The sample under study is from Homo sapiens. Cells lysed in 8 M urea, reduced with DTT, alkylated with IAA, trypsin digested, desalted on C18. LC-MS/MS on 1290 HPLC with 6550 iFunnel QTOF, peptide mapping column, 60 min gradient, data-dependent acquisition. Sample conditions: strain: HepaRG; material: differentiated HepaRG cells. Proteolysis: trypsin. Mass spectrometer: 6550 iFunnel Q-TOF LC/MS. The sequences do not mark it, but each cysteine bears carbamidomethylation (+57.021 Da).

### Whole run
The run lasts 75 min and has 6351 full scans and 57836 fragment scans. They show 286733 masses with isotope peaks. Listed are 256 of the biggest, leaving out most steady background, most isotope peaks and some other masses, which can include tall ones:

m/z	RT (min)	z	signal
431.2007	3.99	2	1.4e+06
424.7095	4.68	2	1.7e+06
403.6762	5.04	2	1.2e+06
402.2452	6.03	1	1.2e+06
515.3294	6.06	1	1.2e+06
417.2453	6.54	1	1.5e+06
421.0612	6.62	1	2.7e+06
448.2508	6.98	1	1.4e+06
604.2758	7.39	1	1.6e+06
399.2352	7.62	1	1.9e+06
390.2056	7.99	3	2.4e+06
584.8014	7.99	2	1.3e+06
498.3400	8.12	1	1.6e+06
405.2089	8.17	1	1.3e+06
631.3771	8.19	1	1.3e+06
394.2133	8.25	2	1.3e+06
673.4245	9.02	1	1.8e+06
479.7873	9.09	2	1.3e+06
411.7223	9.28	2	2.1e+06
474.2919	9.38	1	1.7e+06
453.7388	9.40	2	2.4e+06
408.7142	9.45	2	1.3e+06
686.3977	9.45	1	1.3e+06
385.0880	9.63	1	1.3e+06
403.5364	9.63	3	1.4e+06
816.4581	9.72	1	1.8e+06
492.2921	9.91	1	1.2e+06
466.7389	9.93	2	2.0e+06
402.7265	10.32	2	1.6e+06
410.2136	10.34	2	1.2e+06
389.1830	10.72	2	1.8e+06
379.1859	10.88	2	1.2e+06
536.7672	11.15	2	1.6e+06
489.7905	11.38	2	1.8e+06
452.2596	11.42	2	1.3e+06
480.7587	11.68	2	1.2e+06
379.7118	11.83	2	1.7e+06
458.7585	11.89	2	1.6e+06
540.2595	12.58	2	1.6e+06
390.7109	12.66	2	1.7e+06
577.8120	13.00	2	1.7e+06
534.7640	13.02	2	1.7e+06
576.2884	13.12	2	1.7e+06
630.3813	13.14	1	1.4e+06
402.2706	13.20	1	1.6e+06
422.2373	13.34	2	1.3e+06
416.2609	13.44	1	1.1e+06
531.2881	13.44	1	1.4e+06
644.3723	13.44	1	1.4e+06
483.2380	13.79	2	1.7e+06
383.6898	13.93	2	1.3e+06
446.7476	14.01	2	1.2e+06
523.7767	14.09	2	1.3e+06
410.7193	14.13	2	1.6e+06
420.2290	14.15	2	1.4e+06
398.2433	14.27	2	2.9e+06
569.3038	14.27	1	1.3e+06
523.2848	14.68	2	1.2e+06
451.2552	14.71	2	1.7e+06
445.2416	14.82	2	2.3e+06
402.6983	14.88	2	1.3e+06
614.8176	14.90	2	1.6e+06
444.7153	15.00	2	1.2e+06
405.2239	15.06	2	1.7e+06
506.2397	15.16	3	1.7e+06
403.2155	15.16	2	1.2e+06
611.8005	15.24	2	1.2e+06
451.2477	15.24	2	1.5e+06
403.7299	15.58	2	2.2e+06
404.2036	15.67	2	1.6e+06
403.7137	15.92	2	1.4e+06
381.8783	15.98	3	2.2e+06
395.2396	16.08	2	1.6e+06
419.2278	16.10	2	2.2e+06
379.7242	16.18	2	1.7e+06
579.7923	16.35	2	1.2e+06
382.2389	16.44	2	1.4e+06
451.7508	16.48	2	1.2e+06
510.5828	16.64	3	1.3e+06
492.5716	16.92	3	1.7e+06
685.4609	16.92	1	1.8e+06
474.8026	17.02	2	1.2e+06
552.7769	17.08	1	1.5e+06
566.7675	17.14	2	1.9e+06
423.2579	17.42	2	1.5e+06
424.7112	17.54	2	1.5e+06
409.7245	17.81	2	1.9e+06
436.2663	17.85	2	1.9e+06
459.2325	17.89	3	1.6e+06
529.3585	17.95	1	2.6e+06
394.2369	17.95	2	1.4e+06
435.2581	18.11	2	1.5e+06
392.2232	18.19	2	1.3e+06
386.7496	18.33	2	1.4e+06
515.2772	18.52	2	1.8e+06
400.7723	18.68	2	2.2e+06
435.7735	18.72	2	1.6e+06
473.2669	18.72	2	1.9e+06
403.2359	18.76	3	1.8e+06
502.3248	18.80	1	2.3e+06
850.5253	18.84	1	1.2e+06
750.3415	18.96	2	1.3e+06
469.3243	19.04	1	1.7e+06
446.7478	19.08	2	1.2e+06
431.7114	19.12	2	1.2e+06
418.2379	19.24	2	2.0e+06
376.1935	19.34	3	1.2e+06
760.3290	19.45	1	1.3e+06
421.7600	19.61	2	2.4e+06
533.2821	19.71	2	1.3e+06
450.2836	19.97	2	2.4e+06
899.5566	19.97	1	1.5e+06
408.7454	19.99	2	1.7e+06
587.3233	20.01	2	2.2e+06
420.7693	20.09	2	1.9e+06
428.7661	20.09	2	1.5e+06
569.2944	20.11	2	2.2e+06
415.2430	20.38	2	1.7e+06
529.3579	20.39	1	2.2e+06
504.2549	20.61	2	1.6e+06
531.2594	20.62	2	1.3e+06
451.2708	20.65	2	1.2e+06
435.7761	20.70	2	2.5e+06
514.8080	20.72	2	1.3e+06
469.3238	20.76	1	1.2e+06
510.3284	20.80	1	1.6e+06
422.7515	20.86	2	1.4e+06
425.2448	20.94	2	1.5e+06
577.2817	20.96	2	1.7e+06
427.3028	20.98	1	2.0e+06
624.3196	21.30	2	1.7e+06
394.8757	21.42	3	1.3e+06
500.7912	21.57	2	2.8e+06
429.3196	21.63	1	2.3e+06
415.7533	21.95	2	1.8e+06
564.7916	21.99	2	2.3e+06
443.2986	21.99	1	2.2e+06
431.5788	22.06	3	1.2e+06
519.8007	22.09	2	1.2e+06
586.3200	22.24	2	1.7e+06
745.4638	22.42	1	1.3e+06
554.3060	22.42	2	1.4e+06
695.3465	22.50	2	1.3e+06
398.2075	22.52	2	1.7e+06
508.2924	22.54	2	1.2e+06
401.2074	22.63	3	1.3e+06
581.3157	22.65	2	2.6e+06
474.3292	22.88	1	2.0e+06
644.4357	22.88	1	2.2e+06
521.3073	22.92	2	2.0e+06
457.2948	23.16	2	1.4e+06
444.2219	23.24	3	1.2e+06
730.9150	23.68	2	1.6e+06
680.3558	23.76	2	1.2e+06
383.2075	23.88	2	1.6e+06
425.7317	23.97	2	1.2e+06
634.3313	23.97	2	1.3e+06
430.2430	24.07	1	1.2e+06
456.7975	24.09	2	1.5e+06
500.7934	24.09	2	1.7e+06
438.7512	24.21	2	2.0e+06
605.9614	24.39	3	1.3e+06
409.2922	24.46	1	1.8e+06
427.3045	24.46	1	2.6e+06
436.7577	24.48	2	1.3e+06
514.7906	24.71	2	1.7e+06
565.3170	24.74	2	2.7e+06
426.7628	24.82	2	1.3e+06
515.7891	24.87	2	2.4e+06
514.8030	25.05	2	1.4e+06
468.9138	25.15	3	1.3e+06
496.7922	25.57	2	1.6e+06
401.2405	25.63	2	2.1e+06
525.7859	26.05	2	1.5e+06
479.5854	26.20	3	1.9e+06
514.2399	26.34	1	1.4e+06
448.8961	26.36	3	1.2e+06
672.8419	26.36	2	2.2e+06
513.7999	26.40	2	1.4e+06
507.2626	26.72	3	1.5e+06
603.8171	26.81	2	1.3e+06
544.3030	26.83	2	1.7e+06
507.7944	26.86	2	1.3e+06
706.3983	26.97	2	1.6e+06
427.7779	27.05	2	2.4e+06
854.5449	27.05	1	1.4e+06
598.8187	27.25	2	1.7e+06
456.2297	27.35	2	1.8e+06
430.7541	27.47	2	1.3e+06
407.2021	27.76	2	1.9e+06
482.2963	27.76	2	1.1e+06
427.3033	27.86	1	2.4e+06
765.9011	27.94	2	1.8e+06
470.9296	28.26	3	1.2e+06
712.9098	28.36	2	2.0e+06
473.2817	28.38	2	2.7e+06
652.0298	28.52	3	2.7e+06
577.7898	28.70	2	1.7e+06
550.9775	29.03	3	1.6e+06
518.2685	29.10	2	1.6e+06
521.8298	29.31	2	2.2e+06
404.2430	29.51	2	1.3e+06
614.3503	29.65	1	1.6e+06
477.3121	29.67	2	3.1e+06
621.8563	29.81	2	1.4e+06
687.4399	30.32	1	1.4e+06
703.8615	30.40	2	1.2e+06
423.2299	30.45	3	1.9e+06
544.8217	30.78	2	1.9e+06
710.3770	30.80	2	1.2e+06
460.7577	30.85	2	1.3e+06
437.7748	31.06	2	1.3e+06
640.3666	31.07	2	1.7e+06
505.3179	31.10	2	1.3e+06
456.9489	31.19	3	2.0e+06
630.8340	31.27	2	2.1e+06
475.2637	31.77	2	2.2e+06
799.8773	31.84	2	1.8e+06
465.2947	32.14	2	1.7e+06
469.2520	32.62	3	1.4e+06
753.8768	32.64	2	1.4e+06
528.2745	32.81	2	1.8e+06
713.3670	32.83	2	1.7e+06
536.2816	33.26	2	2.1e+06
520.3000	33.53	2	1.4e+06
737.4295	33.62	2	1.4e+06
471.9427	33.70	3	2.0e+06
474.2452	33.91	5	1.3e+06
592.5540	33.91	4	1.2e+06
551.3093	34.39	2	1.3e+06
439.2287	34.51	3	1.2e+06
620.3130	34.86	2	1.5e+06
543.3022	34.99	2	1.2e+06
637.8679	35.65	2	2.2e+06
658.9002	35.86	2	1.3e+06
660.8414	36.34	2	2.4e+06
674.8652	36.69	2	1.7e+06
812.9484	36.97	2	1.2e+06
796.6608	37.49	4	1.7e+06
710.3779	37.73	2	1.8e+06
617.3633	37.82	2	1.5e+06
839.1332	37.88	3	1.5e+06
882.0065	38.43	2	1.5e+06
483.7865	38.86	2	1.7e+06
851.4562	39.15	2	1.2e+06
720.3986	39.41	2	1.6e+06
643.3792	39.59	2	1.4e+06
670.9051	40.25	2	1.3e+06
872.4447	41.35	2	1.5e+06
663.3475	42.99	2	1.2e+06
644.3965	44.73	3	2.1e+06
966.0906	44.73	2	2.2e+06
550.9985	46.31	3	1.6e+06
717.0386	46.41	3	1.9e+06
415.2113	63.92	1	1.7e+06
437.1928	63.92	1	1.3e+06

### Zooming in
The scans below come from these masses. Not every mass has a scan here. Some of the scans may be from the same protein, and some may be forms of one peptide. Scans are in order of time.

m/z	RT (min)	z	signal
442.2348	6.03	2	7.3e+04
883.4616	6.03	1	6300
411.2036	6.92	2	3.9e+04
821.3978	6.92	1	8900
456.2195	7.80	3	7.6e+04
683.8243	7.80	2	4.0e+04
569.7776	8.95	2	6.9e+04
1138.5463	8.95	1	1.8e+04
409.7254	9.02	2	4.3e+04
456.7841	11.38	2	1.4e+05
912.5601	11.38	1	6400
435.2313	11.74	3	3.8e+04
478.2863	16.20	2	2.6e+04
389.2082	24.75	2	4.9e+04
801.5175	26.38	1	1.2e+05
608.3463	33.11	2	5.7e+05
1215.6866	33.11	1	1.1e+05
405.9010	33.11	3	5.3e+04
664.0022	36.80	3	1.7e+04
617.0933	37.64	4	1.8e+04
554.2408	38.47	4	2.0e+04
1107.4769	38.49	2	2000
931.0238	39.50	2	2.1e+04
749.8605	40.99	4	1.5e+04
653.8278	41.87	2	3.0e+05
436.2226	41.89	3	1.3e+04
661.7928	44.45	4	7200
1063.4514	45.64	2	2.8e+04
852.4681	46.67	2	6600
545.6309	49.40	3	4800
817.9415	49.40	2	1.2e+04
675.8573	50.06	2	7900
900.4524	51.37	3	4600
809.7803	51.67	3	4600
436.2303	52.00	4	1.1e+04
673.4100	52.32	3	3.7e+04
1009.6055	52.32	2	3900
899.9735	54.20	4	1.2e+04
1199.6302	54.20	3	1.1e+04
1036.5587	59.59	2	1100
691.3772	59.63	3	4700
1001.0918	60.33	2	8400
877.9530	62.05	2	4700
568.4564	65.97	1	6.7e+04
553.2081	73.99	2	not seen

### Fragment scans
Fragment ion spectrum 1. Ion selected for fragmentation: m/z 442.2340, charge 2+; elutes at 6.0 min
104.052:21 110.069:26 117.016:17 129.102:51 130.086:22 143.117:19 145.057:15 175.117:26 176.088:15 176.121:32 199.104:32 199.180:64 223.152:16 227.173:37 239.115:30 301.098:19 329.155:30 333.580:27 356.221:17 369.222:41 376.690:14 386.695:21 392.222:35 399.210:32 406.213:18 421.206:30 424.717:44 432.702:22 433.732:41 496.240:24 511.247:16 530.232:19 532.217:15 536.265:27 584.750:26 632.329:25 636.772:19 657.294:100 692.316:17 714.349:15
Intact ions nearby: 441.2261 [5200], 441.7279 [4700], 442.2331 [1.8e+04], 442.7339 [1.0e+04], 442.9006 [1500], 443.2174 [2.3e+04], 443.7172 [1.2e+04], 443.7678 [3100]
Ion assignments:
| m/z | ion |
|---|---|
| 657.29 | y5 |
| 199.18 | a2 |
| 227.17 | b2 |
| 399.21 | y3 |
| 329.16 | y5(2+) |
| 175.12 | y1 |
| 110.07 | imm H |
| 356.22 | b3 |
| 376.69 | y6-H2O(2+) |
What it could be:
* LLEEHSR, 85%
Source protein: Delta-1-pyrroline-5-carboxylate dehydrogenase, mitochondrial (ALDH4A1, P30038)

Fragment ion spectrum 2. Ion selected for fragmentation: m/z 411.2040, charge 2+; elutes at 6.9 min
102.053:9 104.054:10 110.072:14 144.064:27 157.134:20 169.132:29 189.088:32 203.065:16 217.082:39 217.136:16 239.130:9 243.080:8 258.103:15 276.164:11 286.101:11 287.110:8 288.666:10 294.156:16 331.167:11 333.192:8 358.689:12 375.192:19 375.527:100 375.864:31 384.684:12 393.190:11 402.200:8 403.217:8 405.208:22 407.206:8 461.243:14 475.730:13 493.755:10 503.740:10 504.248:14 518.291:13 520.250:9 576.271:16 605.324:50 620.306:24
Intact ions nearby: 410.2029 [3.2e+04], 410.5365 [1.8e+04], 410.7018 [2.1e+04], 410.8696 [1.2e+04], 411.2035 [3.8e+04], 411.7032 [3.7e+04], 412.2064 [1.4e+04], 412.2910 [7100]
Ion assignments:
| m/z | ion |
|---|---|
| 605.32 | y5 |
| 217.08 | b2 |
| 189.09 | a2 |
| 405.21 | y3 |
| 294.16 | y5-H2O(2+) |
| 518.29 | y4 |
| 276.16 | y2 |
| 286.10 | b3-H2O |
| 402.20 | precursor-H2O(2+) |
What it could be:
* DTSLETR, 99%
Source protein: Bifunctional purine biosynthesis protein ATIC (ATIC, P31939)

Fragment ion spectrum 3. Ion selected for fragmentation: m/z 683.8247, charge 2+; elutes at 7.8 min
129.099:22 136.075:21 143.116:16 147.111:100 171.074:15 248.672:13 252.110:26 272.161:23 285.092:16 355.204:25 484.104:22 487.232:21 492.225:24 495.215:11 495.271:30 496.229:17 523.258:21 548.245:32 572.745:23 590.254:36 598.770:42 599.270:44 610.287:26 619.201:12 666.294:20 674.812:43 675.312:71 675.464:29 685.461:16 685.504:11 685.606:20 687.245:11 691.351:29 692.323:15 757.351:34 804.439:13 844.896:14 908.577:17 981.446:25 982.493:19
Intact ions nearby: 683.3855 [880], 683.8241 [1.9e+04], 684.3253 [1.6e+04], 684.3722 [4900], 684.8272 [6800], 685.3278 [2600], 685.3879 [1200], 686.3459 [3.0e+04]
Ion assignments:
| m/z | ion |
|---|---|
| 147.11 | y1 |
| 675.31 | precursor-NH3(2+) |
| 599.27 | y10(2+)+i |
| 674.81 | precursor-H2O(2+) |
| 598.77 | y10(2+) |
| 590.25 | y10-NH3(2+) |
| 757.35 | y6 |
| 548.25 | y9(2+) |
| 691.35 | b7-H2O |
| 610.29 | b6 |
| 981.45 | y8 |
| 272.16 | b3 |
| 523.26 | b5 |
| 136.08 | imm Y |
| 143.12 | a2 |
| 692.32 | b7-NH3 |
| 495.22 | y4 |
What it could be:
* AVTNHSVYCSTK, 99%
Source protein: L-xylulose reductase (DCXR, Q7Z4W1)

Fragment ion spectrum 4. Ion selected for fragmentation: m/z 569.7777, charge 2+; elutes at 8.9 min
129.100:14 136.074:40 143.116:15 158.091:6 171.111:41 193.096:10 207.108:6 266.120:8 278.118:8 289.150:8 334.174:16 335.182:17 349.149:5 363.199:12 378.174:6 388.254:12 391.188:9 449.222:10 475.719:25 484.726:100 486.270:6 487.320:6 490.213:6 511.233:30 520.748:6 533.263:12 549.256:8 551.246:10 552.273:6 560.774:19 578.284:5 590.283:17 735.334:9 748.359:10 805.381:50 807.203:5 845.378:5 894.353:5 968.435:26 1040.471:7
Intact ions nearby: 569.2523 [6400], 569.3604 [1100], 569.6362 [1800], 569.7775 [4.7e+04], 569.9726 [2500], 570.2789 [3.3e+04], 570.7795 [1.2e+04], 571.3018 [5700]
Ion assignments:
| m/z | ion |
|---|---|
| 484.73 | y10(2+) |
| 805.38 | y9 |
| 171.11 | b2 |
| 136.07 | imm Y |
| 511.23 | y11-H2O(2+) |
| 968.44 | y10 |
| 475.72 | y10-H2O(2+) |
| 560.77 | precursor-H2O(2+) |
| 590.28 | y6 |
| 334.17 | b3 |
| 143.12 | a2 |
| 533.26 | y5 |
| 363.20 | a4 |
| 748.36 | y8 |
| 391.19 | b4 |
| 549.26 | b6 |
| 158.09 | y1-NH3 |
| 845.38 | b10-H2O |
| 349.15 | internal AYGG |
What it could be:
* VAYGGTGDAATR, 90%
Source protein: Aldehyde dehydrogenase, dimeric NADP-preferring (ALDH3A1, P30838)

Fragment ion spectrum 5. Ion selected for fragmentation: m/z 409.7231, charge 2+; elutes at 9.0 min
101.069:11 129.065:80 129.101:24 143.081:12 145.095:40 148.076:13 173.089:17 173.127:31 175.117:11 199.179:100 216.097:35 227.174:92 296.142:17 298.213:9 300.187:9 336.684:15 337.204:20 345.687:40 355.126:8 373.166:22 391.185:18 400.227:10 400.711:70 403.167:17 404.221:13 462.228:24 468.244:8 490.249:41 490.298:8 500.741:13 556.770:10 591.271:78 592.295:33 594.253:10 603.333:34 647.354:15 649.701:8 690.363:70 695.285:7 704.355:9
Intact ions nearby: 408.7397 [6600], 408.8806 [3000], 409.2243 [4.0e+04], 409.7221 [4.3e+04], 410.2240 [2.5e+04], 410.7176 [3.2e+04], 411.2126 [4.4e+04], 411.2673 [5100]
Ion assignments: none
What it could be: not identified

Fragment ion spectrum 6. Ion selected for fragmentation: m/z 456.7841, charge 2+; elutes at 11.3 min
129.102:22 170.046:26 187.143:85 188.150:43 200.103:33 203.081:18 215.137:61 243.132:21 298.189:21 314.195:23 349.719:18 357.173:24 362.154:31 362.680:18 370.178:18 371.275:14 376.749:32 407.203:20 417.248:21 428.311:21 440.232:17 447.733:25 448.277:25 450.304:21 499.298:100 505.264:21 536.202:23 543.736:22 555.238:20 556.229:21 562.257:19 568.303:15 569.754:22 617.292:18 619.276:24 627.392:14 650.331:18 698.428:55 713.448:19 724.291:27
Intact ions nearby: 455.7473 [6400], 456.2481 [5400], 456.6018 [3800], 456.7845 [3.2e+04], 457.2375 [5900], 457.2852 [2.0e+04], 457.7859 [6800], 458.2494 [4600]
Ion assignments:
| m/z | ion |
|---|---|
| 499.30 | y4 |
| 187.14 | a2 |
| 215.14 | b2 |
| 698.43 | y6 |
| 448.28 | precursor-NH3(2+) |
| 314.20 | y5(2+) |
| 349.72 | y6(2+) |
| 627.39 | y5 |
What it could be:
* TLAKPNIR, 90%
Source protein: Trifunctional enzyme subunit beta, mitochondrial (HADHB, P55084)

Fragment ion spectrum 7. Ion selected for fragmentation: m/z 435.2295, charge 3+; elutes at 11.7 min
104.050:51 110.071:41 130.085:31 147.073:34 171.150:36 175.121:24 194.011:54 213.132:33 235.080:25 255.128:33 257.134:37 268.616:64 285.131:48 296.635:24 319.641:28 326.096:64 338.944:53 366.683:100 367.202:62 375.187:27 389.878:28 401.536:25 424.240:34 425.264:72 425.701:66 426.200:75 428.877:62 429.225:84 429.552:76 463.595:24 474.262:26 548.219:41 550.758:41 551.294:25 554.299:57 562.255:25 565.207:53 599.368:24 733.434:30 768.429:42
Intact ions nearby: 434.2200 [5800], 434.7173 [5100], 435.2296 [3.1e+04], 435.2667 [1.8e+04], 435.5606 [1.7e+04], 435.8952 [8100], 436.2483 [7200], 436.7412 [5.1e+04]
Ion assignments:
| m/z | ion |
|---|---|
| 366.68 | b6-H2O(2+) |
| 429.23 | precursor-H2O(3+) |
| 429.55 | precursor-NH3(3+) |
| 425.26 | y3 |
| 268.62 | b4(2+) |
| 554.30 | y4 |
| 285.13 | b2 |
| 768.43 | y6 |
| 110.07 | imm H |
| 257.13 | a2 |
| 213.13 | y3(2+) |
| 175.12 | y1 |
What it could be:
* HFHNTLEHLR, 90%
Source protein: Vacuolar protein sorting-associated protein 35 (VPS35, Q96QK1)

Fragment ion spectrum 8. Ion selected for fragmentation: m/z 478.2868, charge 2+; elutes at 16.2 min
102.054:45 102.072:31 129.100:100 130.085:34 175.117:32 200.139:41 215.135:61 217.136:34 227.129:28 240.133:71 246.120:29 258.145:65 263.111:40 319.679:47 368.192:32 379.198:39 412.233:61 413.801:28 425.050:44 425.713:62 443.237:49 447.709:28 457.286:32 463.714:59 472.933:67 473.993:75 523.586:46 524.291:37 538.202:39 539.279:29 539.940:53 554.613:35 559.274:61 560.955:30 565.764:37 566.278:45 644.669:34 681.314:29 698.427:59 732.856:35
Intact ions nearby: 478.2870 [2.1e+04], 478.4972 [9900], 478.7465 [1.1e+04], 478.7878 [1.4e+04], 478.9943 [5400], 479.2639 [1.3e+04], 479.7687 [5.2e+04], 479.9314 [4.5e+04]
Ion assignments: none
What it could be: not identified

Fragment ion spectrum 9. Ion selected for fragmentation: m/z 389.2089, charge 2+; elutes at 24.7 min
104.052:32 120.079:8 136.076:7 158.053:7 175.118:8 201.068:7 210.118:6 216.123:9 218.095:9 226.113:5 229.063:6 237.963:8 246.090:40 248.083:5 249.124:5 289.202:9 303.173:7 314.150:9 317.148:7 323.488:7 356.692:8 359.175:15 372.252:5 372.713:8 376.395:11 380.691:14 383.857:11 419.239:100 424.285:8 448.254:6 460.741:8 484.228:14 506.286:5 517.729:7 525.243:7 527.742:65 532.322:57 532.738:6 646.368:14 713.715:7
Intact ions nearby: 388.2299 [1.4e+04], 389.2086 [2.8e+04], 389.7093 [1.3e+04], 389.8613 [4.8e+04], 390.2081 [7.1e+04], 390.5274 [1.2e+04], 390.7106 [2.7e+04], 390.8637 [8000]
Ion assignments:
| m/z | ion |
|---|---|
| 419.24 | y3 |
| 104.05 | imm M |
| 359.18 | b4 |
| 646.37 | y6 |
| 380.69 | precursor-NH3(2+) |
| 120.08 | imm F |
| 175.12 | y1 |
What it could be:
* MGAVFPR, 80%
Source protein: Serine/threonine-protein kinase MRCK gamma (CDC42BPG, Q6DT37), if the peptide is right

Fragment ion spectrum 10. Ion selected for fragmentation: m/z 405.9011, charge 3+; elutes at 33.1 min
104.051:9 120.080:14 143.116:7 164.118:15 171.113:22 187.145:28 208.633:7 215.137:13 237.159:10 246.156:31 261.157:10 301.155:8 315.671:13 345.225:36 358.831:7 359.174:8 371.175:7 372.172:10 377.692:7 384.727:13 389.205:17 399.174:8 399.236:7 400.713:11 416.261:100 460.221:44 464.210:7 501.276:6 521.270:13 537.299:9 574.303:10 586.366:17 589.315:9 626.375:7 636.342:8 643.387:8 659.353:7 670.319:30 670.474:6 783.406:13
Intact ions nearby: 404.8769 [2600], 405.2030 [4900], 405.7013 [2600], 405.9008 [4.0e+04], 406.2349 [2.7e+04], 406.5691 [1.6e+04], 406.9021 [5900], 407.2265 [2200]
Ion assignments:
| m/z | ion |
|---|---|
| 416.26 | y4 |
| 460.22 | b4 |
| 345.23 | y3 |
| 246.16 | y2 |
| 670.32 | b7-NH3 |
| 187.15 | a2 |
| 171.11 | internal LG |
| 586.37 | y6 |
| 215.14 | b2 |
| 783.41 | b8-NH3 |
| 104.05 | imm M |
| 643.39 | y7 |
| 359.17 | internal LMN |
| 208.63 | y4(2+) |
| 399.24 | y4-NH3 |
| 143.12 | internal LG-CO |
| 501.28 | y10(2+) |
What it could be:
* TLMNLGGLAVAR, 99%
Source protein: Transgelin-2 (TAGLN2, P37802)

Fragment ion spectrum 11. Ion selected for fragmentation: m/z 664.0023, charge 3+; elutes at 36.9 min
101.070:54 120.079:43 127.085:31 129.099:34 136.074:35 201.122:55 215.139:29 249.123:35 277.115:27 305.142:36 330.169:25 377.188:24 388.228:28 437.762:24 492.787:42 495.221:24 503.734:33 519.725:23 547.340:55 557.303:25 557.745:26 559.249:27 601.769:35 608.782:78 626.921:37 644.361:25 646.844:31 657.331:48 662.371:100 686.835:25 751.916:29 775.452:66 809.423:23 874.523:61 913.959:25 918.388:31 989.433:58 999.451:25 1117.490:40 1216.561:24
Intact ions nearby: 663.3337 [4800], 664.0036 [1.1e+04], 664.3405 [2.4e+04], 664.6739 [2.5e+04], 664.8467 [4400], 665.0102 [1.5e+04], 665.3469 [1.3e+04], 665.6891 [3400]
Ion assignments: none
What it could be: unidentified

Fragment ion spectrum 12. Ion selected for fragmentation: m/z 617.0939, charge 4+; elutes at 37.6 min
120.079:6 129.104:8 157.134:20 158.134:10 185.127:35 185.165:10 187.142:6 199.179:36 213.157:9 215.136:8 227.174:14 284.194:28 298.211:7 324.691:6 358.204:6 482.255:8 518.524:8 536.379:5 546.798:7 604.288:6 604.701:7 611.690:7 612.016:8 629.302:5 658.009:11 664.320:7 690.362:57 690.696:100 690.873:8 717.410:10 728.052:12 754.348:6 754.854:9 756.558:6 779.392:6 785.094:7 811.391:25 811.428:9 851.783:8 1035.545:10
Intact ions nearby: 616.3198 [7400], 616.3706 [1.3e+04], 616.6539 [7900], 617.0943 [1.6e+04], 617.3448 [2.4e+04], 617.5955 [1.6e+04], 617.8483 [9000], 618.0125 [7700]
Ion assignments:
| m/z | ion |
|---|---|
| 690.70 | y19(3+)+i |
| 690.36 | y19(3+) |
| 185.13 | b2 |
| 284.19 | b3 |
| 157.13 | a2 |
| 728.05 | y20(3+) |
| 658.01 | y18(3+) |
| 482.26 | y9-NH3(2+) |
What it could be:
* LAVLPPELAHTTELHVLDVAGNR, 60%
Source protein: Protein scribble homolog (SCRIB, Q14160), if the peptide is right

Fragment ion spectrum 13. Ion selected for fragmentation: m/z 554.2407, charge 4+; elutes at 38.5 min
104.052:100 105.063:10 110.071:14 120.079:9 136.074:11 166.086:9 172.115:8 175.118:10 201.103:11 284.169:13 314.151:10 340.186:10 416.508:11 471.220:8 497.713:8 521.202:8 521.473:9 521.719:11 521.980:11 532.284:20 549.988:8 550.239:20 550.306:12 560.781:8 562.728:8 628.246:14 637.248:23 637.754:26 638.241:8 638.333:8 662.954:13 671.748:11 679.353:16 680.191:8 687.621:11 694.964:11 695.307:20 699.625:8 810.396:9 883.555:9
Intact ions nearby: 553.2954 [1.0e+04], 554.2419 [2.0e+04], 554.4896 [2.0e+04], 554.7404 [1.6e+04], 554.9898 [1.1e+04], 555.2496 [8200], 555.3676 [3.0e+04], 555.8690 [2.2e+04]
Ion assignments:
| m/z | ion |
|---|---|
| 104.05 | imm M |
| 637.75 | b11(2+)+i |
| 637.25 | b11(2+) |
| 532.28 | y4 |
| 679.35 | y5 |
| 628.25 | b11-H2O(2+) |
| 110.07 | imm H |
| 284.17 | y2 |
| 521.72 | y17(4+)+i |
| 694.96 | y17(3+) |
| 201.10 | a2 |
| 340.19 | y5(2+) |
| 120.08 | imm F |
| 521.47 | y17(4+) |
| 810.40 | y6 |
| 471.22 | y7(2+) |
| 549.99 | precursor-NH3(4+) |
What it could be:
* MPSQMEHAMETMMFTFHK, 90%
Source protein: Protein S100-A10 (S100A10, P60903)

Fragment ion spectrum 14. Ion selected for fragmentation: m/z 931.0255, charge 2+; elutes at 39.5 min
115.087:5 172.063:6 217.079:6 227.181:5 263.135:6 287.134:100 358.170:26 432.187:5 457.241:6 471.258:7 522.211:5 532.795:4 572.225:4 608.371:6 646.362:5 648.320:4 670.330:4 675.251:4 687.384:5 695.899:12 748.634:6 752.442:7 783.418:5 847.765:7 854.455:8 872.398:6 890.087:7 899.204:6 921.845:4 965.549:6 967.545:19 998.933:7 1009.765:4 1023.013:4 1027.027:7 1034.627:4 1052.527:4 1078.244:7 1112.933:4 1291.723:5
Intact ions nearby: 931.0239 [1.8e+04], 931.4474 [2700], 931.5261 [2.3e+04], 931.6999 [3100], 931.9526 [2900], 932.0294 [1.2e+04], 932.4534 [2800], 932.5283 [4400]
Ion assignments:
| m/z | ion |
|---|---|
| 287.13 | y4 |
| 358.17 | y5 |
| 967.55 | b9 |
| 471.26 | y6 |
| 608.37 | internal PQVVLA |
| 965.55 | y11 |
| 783.42 | b7 |
| 1291.72 | b12 |
What it could be:
* LLAEQEVLAPQVVLAPGGG, 90%
Source protein: Lysosomal alpha-mannosidase (MAN2B1, O00754)

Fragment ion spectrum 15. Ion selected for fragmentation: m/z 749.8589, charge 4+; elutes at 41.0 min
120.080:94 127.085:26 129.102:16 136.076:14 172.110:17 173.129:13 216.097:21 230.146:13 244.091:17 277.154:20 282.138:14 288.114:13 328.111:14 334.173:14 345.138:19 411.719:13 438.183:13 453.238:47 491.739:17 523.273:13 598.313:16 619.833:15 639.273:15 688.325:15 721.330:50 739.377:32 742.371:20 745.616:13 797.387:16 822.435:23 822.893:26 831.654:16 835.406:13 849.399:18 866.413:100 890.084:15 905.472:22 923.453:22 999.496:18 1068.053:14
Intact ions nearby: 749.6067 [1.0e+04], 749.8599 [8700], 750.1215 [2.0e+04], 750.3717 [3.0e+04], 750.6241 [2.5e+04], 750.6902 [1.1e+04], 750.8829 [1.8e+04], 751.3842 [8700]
Ion assignments: none
What it could be: unknown

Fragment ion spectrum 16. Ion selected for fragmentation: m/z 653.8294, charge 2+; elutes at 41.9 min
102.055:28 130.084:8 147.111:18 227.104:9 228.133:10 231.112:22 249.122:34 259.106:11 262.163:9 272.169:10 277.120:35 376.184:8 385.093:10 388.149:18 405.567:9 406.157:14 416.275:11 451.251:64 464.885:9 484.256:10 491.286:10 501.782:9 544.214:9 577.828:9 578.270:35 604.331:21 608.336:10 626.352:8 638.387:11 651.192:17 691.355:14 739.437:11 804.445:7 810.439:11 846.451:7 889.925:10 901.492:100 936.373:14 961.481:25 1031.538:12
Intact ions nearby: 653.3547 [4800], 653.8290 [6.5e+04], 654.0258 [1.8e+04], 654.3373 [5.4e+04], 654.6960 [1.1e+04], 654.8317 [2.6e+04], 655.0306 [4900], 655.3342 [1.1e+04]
Ion assignments:
| m/z | ion |
|---|---|
| 901.49 | y7 |
| 451.25 | y7(2+) |
| 277.12 | b2 |
| 578.27 | y4 |
| 249.12 | a2 |
| 102.06 | a1 |
| 388.15 | b3-H2O |
| 147.11 | y1 |
| 691.36 | y5 |
| 406.16 | b3 |
| 259.11 | b2-H2O |
| 228.13 | internal LN |
| 130.08 | y1-NH3 |
| 804.45 | y6 |
What it could be:
* EFEPLLNWMK, 99%
Source protein: Endoplasmin (HSP90B1, P14625)
Looks chimeric with: EKAPSIIFIDELDAIGTK, charge 3, m/z 654.03; its peaks: y6 604.33, b6 626.35, y8 846.45, y9 961.48

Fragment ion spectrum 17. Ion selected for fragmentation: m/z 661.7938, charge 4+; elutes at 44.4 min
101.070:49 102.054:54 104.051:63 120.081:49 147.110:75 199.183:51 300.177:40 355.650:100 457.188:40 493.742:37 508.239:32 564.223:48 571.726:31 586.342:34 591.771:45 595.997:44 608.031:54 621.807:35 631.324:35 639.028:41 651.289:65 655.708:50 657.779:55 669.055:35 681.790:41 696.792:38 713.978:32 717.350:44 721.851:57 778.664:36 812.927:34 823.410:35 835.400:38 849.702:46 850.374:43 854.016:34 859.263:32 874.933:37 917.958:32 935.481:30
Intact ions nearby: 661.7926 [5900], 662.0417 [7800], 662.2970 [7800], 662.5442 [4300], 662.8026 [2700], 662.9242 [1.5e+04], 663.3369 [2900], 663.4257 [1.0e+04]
Ion assignments: none
What it could be: not identified

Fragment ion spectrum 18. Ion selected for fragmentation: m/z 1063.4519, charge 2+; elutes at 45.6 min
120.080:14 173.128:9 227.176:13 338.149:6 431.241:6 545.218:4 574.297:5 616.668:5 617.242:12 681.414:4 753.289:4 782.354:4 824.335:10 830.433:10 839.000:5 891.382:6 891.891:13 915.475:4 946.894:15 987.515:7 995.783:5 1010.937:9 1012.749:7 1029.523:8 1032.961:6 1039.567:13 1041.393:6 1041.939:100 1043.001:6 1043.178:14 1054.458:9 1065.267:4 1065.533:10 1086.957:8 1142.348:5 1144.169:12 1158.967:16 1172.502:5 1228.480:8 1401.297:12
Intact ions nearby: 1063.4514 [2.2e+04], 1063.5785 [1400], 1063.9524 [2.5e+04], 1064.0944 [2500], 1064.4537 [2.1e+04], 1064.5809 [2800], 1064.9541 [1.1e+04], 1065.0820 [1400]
Ion assignments:
| m/z | ion |
|---|---|
| 120.08 | imm F |
| 824.34 | b7 |
| 1054.46 | precursor-H2O(2+) |
| 431.24 | y3 |
| 338.15 | b3-H2O |
| 753.29 | b6 |
What it could be:
* (+43.01)-PSQMEHAMETMMFTFHK, 35%
Source protein: Protein S100-A10 (S100A10, P60903), if the peptide is right

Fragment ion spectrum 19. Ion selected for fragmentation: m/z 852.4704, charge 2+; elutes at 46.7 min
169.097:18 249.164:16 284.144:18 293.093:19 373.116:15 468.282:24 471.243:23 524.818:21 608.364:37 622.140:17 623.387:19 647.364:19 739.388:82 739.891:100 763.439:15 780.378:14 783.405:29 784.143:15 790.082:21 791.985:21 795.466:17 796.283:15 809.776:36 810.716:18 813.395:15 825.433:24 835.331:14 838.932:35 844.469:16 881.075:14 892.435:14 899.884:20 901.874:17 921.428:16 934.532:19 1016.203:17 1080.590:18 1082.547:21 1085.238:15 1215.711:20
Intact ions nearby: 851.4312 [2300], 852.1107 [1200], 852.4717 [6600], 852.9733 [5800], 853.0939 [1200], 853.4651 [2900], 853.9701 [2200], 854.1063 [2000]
Ion assignments:
| m/z | ion |
|---|---|
| 739.89 | y14(2+)+i |
| 739.39 | y14(2+) |
| 623.39 | b5 |
| 647.36 | y7 |
What it could be:
* LLPWLEASFTAASLGK, 60%
Source protein: Mitochondria-eating protein (SPATA18, Q8TC71), if the peptide is right

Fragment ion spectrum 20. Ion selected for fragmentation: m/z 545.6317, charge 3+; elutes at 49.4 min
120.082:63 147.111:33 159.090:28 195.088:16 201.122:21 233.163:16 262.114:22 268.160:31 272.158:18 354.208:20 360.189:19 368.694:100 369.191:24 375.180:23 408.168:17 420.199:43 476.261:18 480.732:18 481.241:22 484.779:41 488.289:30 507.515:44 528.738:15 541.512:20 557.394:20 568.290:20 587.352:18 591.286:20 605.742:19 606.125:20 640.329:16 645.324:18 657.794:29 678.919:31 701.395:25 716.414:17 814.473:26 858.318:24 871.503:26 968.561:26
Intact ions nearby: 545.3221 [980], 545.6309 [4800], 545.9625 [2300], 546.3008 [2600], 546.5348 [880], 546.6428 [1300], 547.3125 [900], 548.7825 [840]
Ion assignments:
| m/z | ion |
|---|---|
| 120.08 | imm F |
| 484.78 | y9(2+) |
| 147.11 | y1 |
| 488.29 | y4 |
| 159.09 | imm W |
| 814.47 | y7 |
| 871.50 | y8 |
| 968.56 | y9 |
| 701.40 | y6 |
| 481.24 | b4 |
| 476.26 | y9-NH3(2+) |
| 587.35 | y5 |
What it could be:
* YGFLWPGLNVPLMK, 99%
Source protein: Small ribosomal subunit protein uS5m (MRPS5, P82675)

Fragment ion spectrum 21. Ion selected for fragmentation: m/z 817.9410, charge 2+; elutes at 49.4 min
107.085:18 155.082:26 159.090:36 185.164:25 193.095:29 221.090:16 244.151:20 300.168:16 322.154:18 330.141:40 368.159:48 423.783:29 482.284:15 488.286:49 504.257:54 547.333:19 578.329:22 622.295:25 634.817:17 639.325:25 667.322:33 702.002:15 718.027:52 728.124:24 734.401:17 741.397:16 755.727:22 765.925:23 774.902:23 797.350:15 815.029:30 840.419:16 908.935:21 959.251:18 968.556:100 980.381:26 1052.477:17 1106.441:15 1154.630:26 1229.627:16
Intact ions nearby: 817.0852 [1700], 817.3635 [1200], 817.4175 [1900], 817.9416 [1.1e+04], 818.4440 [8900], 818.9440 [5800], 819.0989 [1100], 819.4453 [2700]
Ion assignments:
| m/z | ion |
|---|---|
| 968.56 | y9 |
| 504.26 | internal GFLW |
| 488.29 | y4 |
| 368.16 | b3 |
| 159.09 | imm W |
| 667.32 | b5 |
| 193.10 | a2 |
| 1154.63 | y10 |
| 639.33 | a5 |
| 578.33 | internal PGLNVP |
| 221.09 | b2 |
What it could be:
* YGFLWPGLNVPLMK, 90%
Source protein: Small ribosomal subunit protein uS5m (MRPS5, P82675)

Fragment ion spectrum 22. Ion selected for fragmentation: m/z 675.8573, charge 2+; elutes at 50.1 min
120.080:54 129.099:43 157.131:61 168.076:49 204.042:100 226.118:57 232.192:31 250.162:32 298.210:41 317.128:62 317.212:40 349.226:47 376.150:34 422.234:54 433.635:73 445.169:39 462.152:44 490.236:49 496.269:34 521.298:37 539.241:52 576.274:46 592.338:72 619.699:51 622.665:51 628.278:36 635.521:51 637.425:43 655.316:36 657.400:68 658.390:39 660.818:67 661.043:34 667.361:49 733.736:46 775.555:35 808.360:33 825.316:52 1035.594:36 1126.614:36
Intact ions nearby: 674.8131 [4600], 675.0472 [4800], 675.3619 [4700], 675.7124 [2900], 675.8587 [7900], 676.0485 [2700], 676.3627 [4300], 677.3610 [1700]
Ion assignments:
| m/z | ion |
|---|---|
| 592.34 | y5 |
| 120.08 | imm F |
| 521.30 | y4 |
What it could be:
* DILKECANFIK, 55%
Source protein: Semaphorin-3A (SEMA3A, Q14563), if the peptide is right

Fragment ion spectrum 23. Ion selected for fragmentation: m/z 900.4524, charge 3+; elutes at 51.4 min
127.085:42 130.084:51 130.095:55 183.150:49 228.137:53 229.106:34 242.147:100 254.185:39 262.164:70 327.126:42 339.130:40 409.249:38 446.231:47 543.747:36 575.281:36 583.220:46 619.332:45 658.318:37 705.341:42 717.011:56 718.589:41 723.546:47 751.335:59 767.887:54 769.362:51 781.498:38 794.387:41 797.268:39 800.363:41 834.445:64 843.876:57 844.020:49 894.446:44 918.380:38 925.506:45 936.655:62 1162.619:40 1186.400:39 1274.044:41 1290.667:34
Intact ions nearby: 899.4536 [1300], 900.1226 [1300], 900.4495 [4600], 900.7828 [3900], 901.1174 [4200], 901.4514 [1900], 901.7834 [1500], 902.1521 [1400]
Ion assignments:
| m/z | ion |
|---|---|
| 242.15 | b2 |
| 834.45 | y7 |
| 769.36 | b13(2+) |
| 446.23 | y4 |
| 894.45 | precursor-H2O(3+) |
| 705.34 | b12(2+) |
| 1162.62 | y10 |
| 575.28 | b10(2+) |
| 1290.67 | y11 |
What it could be:
* IQASTMAFK(+43.01)QMEQISQFLQAAER, 25%
* (+43.01)-IQASTMAFKQMEQISQFLQAAER, 5%
Source protein: Transgelin-2 (TAGLN2, P37802), if the peptide is right

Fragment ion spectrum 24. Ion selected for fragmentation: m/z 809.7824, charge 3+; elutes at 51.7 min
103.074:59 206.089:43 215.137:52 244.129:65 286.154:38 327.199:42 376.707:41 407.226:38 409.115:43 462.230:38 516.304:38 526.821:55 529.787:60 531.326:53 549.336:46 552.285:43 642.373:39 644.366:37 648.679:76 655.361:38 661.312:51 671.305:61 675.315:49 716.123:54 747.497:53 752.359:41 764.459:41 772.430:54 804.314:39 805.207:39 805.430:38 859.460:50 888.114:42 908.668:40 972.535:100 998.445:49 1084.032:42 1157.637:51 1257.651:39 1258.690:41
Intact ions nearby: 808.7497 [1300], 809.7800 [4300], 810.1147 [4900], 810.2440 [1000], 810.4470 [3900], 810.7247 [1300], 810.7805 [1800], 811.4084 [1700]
Ion assignments:
| m/z | ion |
|---|---|
| 972.54 | y8 |
| 772.43 | y6 |
| 859.46 | y7 |
| 327.20 | b3 |
| 1257.65 | y11 |
| 286.15 | y2-H2O |
| 516.30 | y4 |
| 644.37 | y5 |
What it could be:
* VQVLTAGSLMGLGDIISQQLVER, 90%
Source protein: Mitochondrial inner membrane protein Mpv17 (MPV17, P39210)

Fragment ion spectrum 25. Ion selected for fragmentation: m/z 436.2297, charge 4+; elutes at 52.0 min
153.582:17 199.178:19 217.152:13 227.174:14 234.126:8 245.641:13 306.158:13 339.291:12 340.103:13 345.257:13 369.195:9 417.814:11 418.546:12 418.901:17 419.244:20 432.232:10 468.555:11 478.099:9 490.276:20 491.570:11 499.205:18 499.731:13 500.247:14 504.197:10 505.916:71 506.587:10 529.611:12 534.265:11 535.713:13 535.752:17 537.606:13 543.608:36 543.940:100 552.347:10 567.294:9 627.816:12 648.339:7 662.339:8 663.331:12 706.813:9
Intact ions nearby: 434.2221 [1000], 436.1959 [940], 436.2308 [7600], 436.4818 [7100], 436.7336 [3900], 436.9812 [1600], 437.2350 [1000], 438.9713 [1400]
Ion assignments: none
What it could be: no reliable match

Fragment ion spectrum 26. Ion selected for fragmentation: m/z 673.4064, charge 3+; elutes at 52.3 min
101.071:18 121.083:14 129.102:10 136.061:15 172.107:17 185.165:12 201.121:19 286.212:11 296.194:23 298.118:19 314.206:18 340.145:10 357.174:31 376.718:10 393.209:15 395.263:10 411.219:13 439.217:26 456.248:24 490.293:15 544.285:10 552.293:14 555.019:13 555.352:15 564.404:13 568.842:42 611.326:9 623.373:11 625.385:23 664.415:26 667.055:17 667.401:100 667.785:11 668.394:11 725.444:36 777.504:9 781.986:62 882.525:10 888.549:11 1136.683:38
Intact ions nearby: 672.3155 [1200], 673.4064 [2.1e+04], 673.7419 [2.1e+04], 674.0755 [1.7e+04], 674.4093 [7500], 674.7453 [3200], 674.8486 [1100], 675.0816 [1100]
Ion assignments:
| m/z | ion |
|---|---|
| 667.40 | precursor-H2O(3+) |
| 781.99 | y14(2+) |
| 568.84 | y10(2+) |
| 1136.68 | y10 |
| 725.44 | y13(2+) |
| 357.17 | b3 |
| 439.22 | b4-NH3 |
| 664.42 | y6 |
| 456.25 | b4 |
| 296.19 | internal ISL-H2O |
| 625.39 | y11(2+) |
| 201.12 | y2-NH3 |
| 101.07 | a1 |
| 314.21 | internal ISL |
| 552.29 | b5-NH3 |
| 129.10 | y1-H2O |
| 882.53 | b8 |
| 340.15 | b3-NH3 |
| 777.50 | y7 |
What it could be:
* QDLVISLLPYVLHPLVAK, 90%
Source protein: Alpha-aminoadipic semialdehyde synthase, mitochondrial (AASS, Q9UDR5)

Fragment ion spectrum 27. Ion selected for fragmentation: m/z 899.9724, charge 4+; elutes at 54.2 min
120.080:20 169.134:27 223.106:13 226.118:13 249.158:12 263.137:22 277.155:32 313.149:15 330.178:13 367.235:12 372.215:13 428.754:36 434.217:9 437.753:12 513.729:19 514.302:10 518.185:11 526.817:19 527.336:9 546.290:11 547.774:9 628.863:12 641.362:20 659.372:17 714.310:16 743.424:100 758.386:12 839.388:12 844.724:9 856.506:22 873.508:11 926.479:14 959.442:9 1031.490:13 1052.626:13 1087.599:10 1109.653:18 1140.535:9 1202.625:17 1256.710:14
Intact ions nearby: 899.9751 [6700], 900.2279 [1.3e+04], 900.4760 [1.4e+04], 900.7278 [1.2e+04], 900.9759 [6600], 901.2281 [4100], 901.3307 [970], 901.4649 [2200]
Ion assignments:
| m/z | ion |
|---|---|
| 743.42 | y6 |
| 428.75 | y7(2+) |
| 277.16 | b2 |
| 856.51 | y7 |
| 641.36 | b6-H2O |
| 120.08 | imm F |
| 526.82 | y9(2+) |
| 1109.65 | y10 |
| 1202.63 | b11 |
| 659.37 | b6 |
| 714.31 | internal PVMQEE |
| 313.15 | internal PQS |
| 1256.71 | y11 |
| 1052.63 | y9 |
| 226.12 | internal PQ |
| 330.18 | b3-H2O |
| 372.22 | y6(2+) |
| 628.86 | y11(2+) |
| 367.24 | internal GPVL |
| 249.16 | a2 |
| 873.51 | b8 |
| 546.29 | b5 |
| 1087.60 | b10 |
| 434.22 | y3 |
What it could be:
* YIAPTILTDVDPQSPVMQEEIFGPVLPIVCVR, 90%
Source protein: Aldehyde dehydrogenase, dimeric NADP-preferring (ALDH3A1, P30838)

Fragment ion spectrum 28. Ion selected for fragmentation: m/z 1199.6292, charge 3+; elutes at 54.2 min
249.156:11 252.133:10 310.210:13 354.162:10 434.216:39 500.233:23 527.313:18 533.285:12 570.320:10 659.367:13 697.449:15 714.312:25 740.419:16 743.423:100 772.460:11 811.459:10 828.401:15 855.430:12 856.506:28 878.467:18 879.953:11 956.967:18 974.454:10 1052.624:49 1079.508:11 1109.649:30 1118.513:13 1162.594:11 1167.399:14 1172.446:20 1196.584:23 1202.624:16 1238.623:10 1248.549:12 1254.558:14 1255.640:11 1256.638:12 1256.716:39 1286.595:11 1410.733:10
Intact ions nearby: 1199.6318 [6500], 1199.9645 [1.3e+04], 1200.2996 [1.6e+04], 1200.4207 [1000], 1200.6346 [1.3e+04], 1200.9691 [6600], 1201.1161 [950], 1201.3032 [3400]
Same neutral mass as scan 27, in a different charge state and at about the same time. Shared peaks include scan 27's b6, b11, y3, y6, y7, y9, y10 and y11.
Ion assignments:
| m/z | ion |
|---|---|
| 743.42 | y6 |
| 1052.62 | y9 |
| 1256.72 | y11 |
| 434.22 | y3 |
| 1109.65 | y10 |
| 856.51 | y7 |
| 714.31 | internal PVMQEE |
| 500.23 | internal QEEI |
| 878.47 | y15(2+) |
| 1202.62 | b11 |
| 659.37 | b6 |
| 310.21 | internal PVL |
| 533.29 | y4 |
| 772.46 | b7 |
| 249.16 | a2 |
| 1255.64 | y22(2+) |
What it could be:
* YIAPTILTDVDPQSPVMQEEIFGPVLPIVCVR, 90%
Source protein: Aldehyde dehydrogenase, dimeric NADP-preferring (ALDH3A1, P30838)

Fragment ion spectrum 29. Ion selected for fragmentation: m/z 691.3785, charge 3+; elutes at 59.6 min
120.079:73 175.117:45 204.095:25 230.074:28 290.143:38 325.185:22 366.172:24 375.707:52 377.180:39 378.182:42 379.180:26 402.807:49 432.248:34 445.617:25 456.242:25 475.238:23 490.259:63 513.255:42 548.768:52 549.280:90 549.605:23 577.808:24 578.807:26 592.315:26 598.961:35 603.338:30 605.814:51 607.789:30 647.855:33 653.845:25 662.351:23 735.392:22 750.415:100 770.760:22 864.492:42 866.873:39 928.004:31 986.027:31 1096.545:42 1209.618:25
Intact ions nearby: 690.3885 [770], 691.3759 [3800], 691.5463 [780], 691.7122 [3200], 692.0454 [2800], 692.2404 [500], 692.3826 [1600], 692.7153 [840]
Ion assignments:
| m/z | ion |
|---|---|
| 750.42 | y6 |
| 120.08 | imm F |
| 490.26 | y4 |
| 375.71 | y6(2+) |
| 548.77 | b10(2+) |
| 175.12 | y1 |
| 513.26 | b9(2+) |
| 1096.55 | b10 |
| 377.18 | y3 |
| 290.14 | y2 |
| 432.25 | y7(2+) |
| 603.34 | y5 |
| 456.24 | b8(2+) |
| 1209.62 | b11 |
| 735.39 | b13(2+) |
What it could be:
* FAEVEHVVNAILFLLSDR, 99%
Source protein: L-xylulose reductase (DCXR, Q7Z4W1)

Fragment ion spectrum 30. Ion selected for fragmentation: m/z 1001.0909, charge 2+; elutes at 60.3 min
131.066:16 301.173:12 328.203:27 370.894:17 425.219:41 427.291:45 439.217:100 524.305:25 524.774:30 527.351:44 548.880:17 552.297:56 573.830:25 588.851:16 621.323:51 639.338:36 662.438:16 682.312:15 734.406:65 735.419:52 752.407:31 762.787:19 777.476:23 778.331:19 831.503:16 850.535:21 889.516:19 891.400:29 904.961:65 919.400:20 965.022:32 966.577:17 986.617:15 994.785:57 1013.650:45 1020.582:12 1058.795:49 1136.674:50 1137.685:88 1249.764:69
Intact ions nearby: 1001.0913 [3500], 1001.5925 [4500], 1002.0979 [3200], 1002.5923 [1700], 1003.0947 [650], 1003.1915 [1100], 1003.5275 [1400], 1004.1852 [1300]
Ion assignments:
| m/z | ion |
|---|---|
| 439.22 | b4 |
| 1249.76 | y11 |
| 734.41 | b7-H2O |
| 552.30 | b5 |
| 621.32 | b6-H2O |
| 1136.67 | y10 |
| 427.29 | internal ISLL |
| 527.35 | y5 |
| 639.34 | b6 |
| 752.41 | b7 |
| 524.31 | a5 |
| 831.50 | y15(2+) |
What it could be:
* (-17.03)-QDLVISLLPYVLHPLVAK, 90%
Source protein: Alpha-aminoadipic semialdehyde synthase, mitochondrial (AASS, Q9UDR5)

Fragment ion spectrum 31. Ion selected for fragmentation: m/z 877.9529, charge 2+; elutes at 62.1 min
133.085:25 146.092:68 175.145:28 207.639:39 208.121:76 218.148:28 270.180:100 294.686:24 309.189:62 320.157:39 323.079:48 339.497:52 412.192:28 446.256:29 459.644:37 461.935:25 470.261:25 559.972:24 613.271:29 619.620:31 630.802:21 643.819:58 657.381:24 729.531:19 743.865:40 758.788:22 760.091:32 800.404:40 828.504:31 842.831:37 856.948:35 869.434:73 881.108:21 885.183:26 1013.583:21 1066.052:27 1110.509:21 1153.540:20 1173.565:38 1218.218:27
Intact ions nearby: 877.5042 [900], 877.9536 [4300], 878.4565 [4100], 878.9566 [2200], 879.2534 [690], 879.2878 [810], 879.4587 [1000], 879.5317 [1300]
Ion assignments: none
What it could be: no reliable match

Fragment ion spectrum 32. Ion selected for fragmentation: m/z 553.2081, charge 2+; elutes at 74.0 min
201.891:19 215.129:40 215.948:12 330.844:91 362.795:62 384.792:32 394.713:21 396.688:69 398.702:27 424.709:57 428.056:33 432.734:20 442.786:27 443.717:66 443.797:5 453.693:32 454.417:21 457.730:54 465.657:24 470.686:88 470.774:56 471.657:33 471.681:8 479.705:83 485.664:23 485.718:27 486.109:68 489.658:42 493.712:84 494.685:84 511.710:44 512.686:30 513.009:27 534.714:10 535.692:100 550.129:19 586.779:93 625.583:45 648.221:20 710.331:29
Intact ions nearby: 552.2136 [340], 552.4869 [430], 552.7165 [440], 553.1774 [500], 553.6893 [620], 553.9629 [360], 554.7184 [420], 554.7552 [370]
Ion assignments: none
What it could be: unassigned

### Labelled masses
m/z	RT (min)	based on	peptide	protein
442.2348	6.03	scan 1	LLEEHSR	ALDH4A1
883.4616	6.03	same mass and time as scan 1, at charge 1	LLEEHSR	ALDH4A1
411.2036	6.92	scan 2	DTSLETR	ATIC
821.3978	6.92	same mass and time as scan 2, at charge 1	DTSLETR	ATIC
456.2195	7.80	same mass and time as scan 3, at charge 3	AVTNHSVYCSTK	DCXR
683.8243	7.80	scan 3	AVTNHSVYCSTK	DCXR
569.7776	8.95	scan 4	VAYGGTGDAATR	ALDH3A1
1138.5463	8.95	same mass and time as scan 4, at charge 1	VAYGGTGDAATR	ALDH3A1
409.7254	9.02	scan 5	unknown	-
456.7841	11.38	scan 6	TLAKPNIR	HADHB
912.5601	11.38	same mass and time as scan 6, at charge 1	TLAKPNIR	HADHB
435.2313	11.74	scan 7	HFHNTLEHLR	VPS35
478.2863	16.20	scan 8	unknown	-
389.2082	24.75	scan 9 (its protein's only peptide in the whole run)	MGAVFPR (uncertain)	CDC42BPG, if the peptide is right (rests on one peptide)
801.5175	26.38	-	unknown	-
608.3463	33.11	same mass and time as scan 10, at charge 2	TLMNLGGLAVAR	TAGLN2
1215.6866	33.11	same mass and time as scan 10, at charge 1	TLMNLGGLAVAR	TAGLN2
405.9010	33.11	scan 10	TLMNLGGLAVAR	TAGLN2
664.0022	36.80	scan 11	unknown	-
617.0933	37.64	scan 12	LAVLPPELAHTTELHVLDVAGNR (uncertain)	SCRIB, if the peptide is right
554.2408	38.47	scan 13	MPSQMEHAMETMMFTFHK	S100A10
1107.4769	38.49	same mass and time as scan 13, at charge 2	MPSQMEHAMETMMFTFHK	S100A10
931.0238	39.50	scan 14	LLAEQEVLAPQVVLAPGGG	MAN2B1
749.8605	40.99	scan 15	unknown	-
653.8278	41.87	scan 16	EFEPLLNWMK	HSP90B1
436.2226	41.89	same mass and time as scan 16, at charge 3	EFEPLLNWMK	HSP90B1
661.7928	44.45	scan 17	unknown	-
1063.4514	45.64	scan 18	(+43.01)-PSQMEHAMETMMFTFHK (only a guess)	S100A10, if the peptide is right
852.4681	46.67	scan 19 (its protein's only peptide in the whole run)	LLPWLEASFTAASLGK (uncertain)	SPATA18, if the peptide is right (rests on one peptide)
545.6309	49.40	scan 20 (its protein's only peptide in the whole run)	YGFLWPGLNVPLMK	MRPS5 (rests on one peptide)
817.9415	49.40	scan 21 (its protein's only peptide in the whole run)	YGFLWPGLNVPLMK	MRPS5 (rests on one peptide)
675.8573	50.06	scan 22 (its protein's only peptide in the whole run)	DILKECANFIK (uncertain)	SEMA3A, if the peptide is right (rests on one peptide)
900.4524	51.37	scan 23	IQASTMAFK(+43.01)QMEQISQFLQAAER (only a guess)	TAGLN2, if the peptide is right
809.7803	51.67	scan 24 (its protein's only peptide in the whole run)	VQVLTAGSLMGLGDIISQQLVER	MPV17 (rests on one peptide)
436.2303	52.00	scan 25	unknown	-
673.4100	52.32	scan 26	QDLVISLLPYVLHPLVAK	AASS
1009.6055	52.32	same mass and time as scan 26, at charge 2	QDLVISLLPYVLHPLVAK	AASS
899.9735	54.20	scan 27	YIAPTILTDVDPQSPVMQEEIFGPVLPIVCVR	ALDH3A1
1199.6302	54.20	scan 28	YIAPTILTDVDPQSPVMQEEIFGPVLPIVCVR	ALDH3A1
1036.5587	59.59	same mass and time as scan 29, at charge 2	FAEVEHVVNAILFLLSDR	DCXR
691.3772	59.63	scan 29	FAEVEHVVNAILFLLSDR	DCXR
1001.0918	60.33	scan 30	(-17.03)-QDLVISLLPYVLHPLVAK	AASS
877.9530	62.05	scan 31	unknown	-
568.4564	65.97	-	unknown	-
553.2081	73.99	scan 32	unknown	-

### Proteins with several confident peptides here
- Scans 3 and 29: 2 peptides of L-xylulose reductase (DCXR, Q7Z4W1). These scans cover residues 142-153 and 209-226 of its 244 residues.
- Scans 4, 27 and 28: 2 peptides of Aldehyde dehydrogenase, dimeric NADP-preferring (ALDH3A1, P30838). These scans cover residues 303-346 of its 453 residues.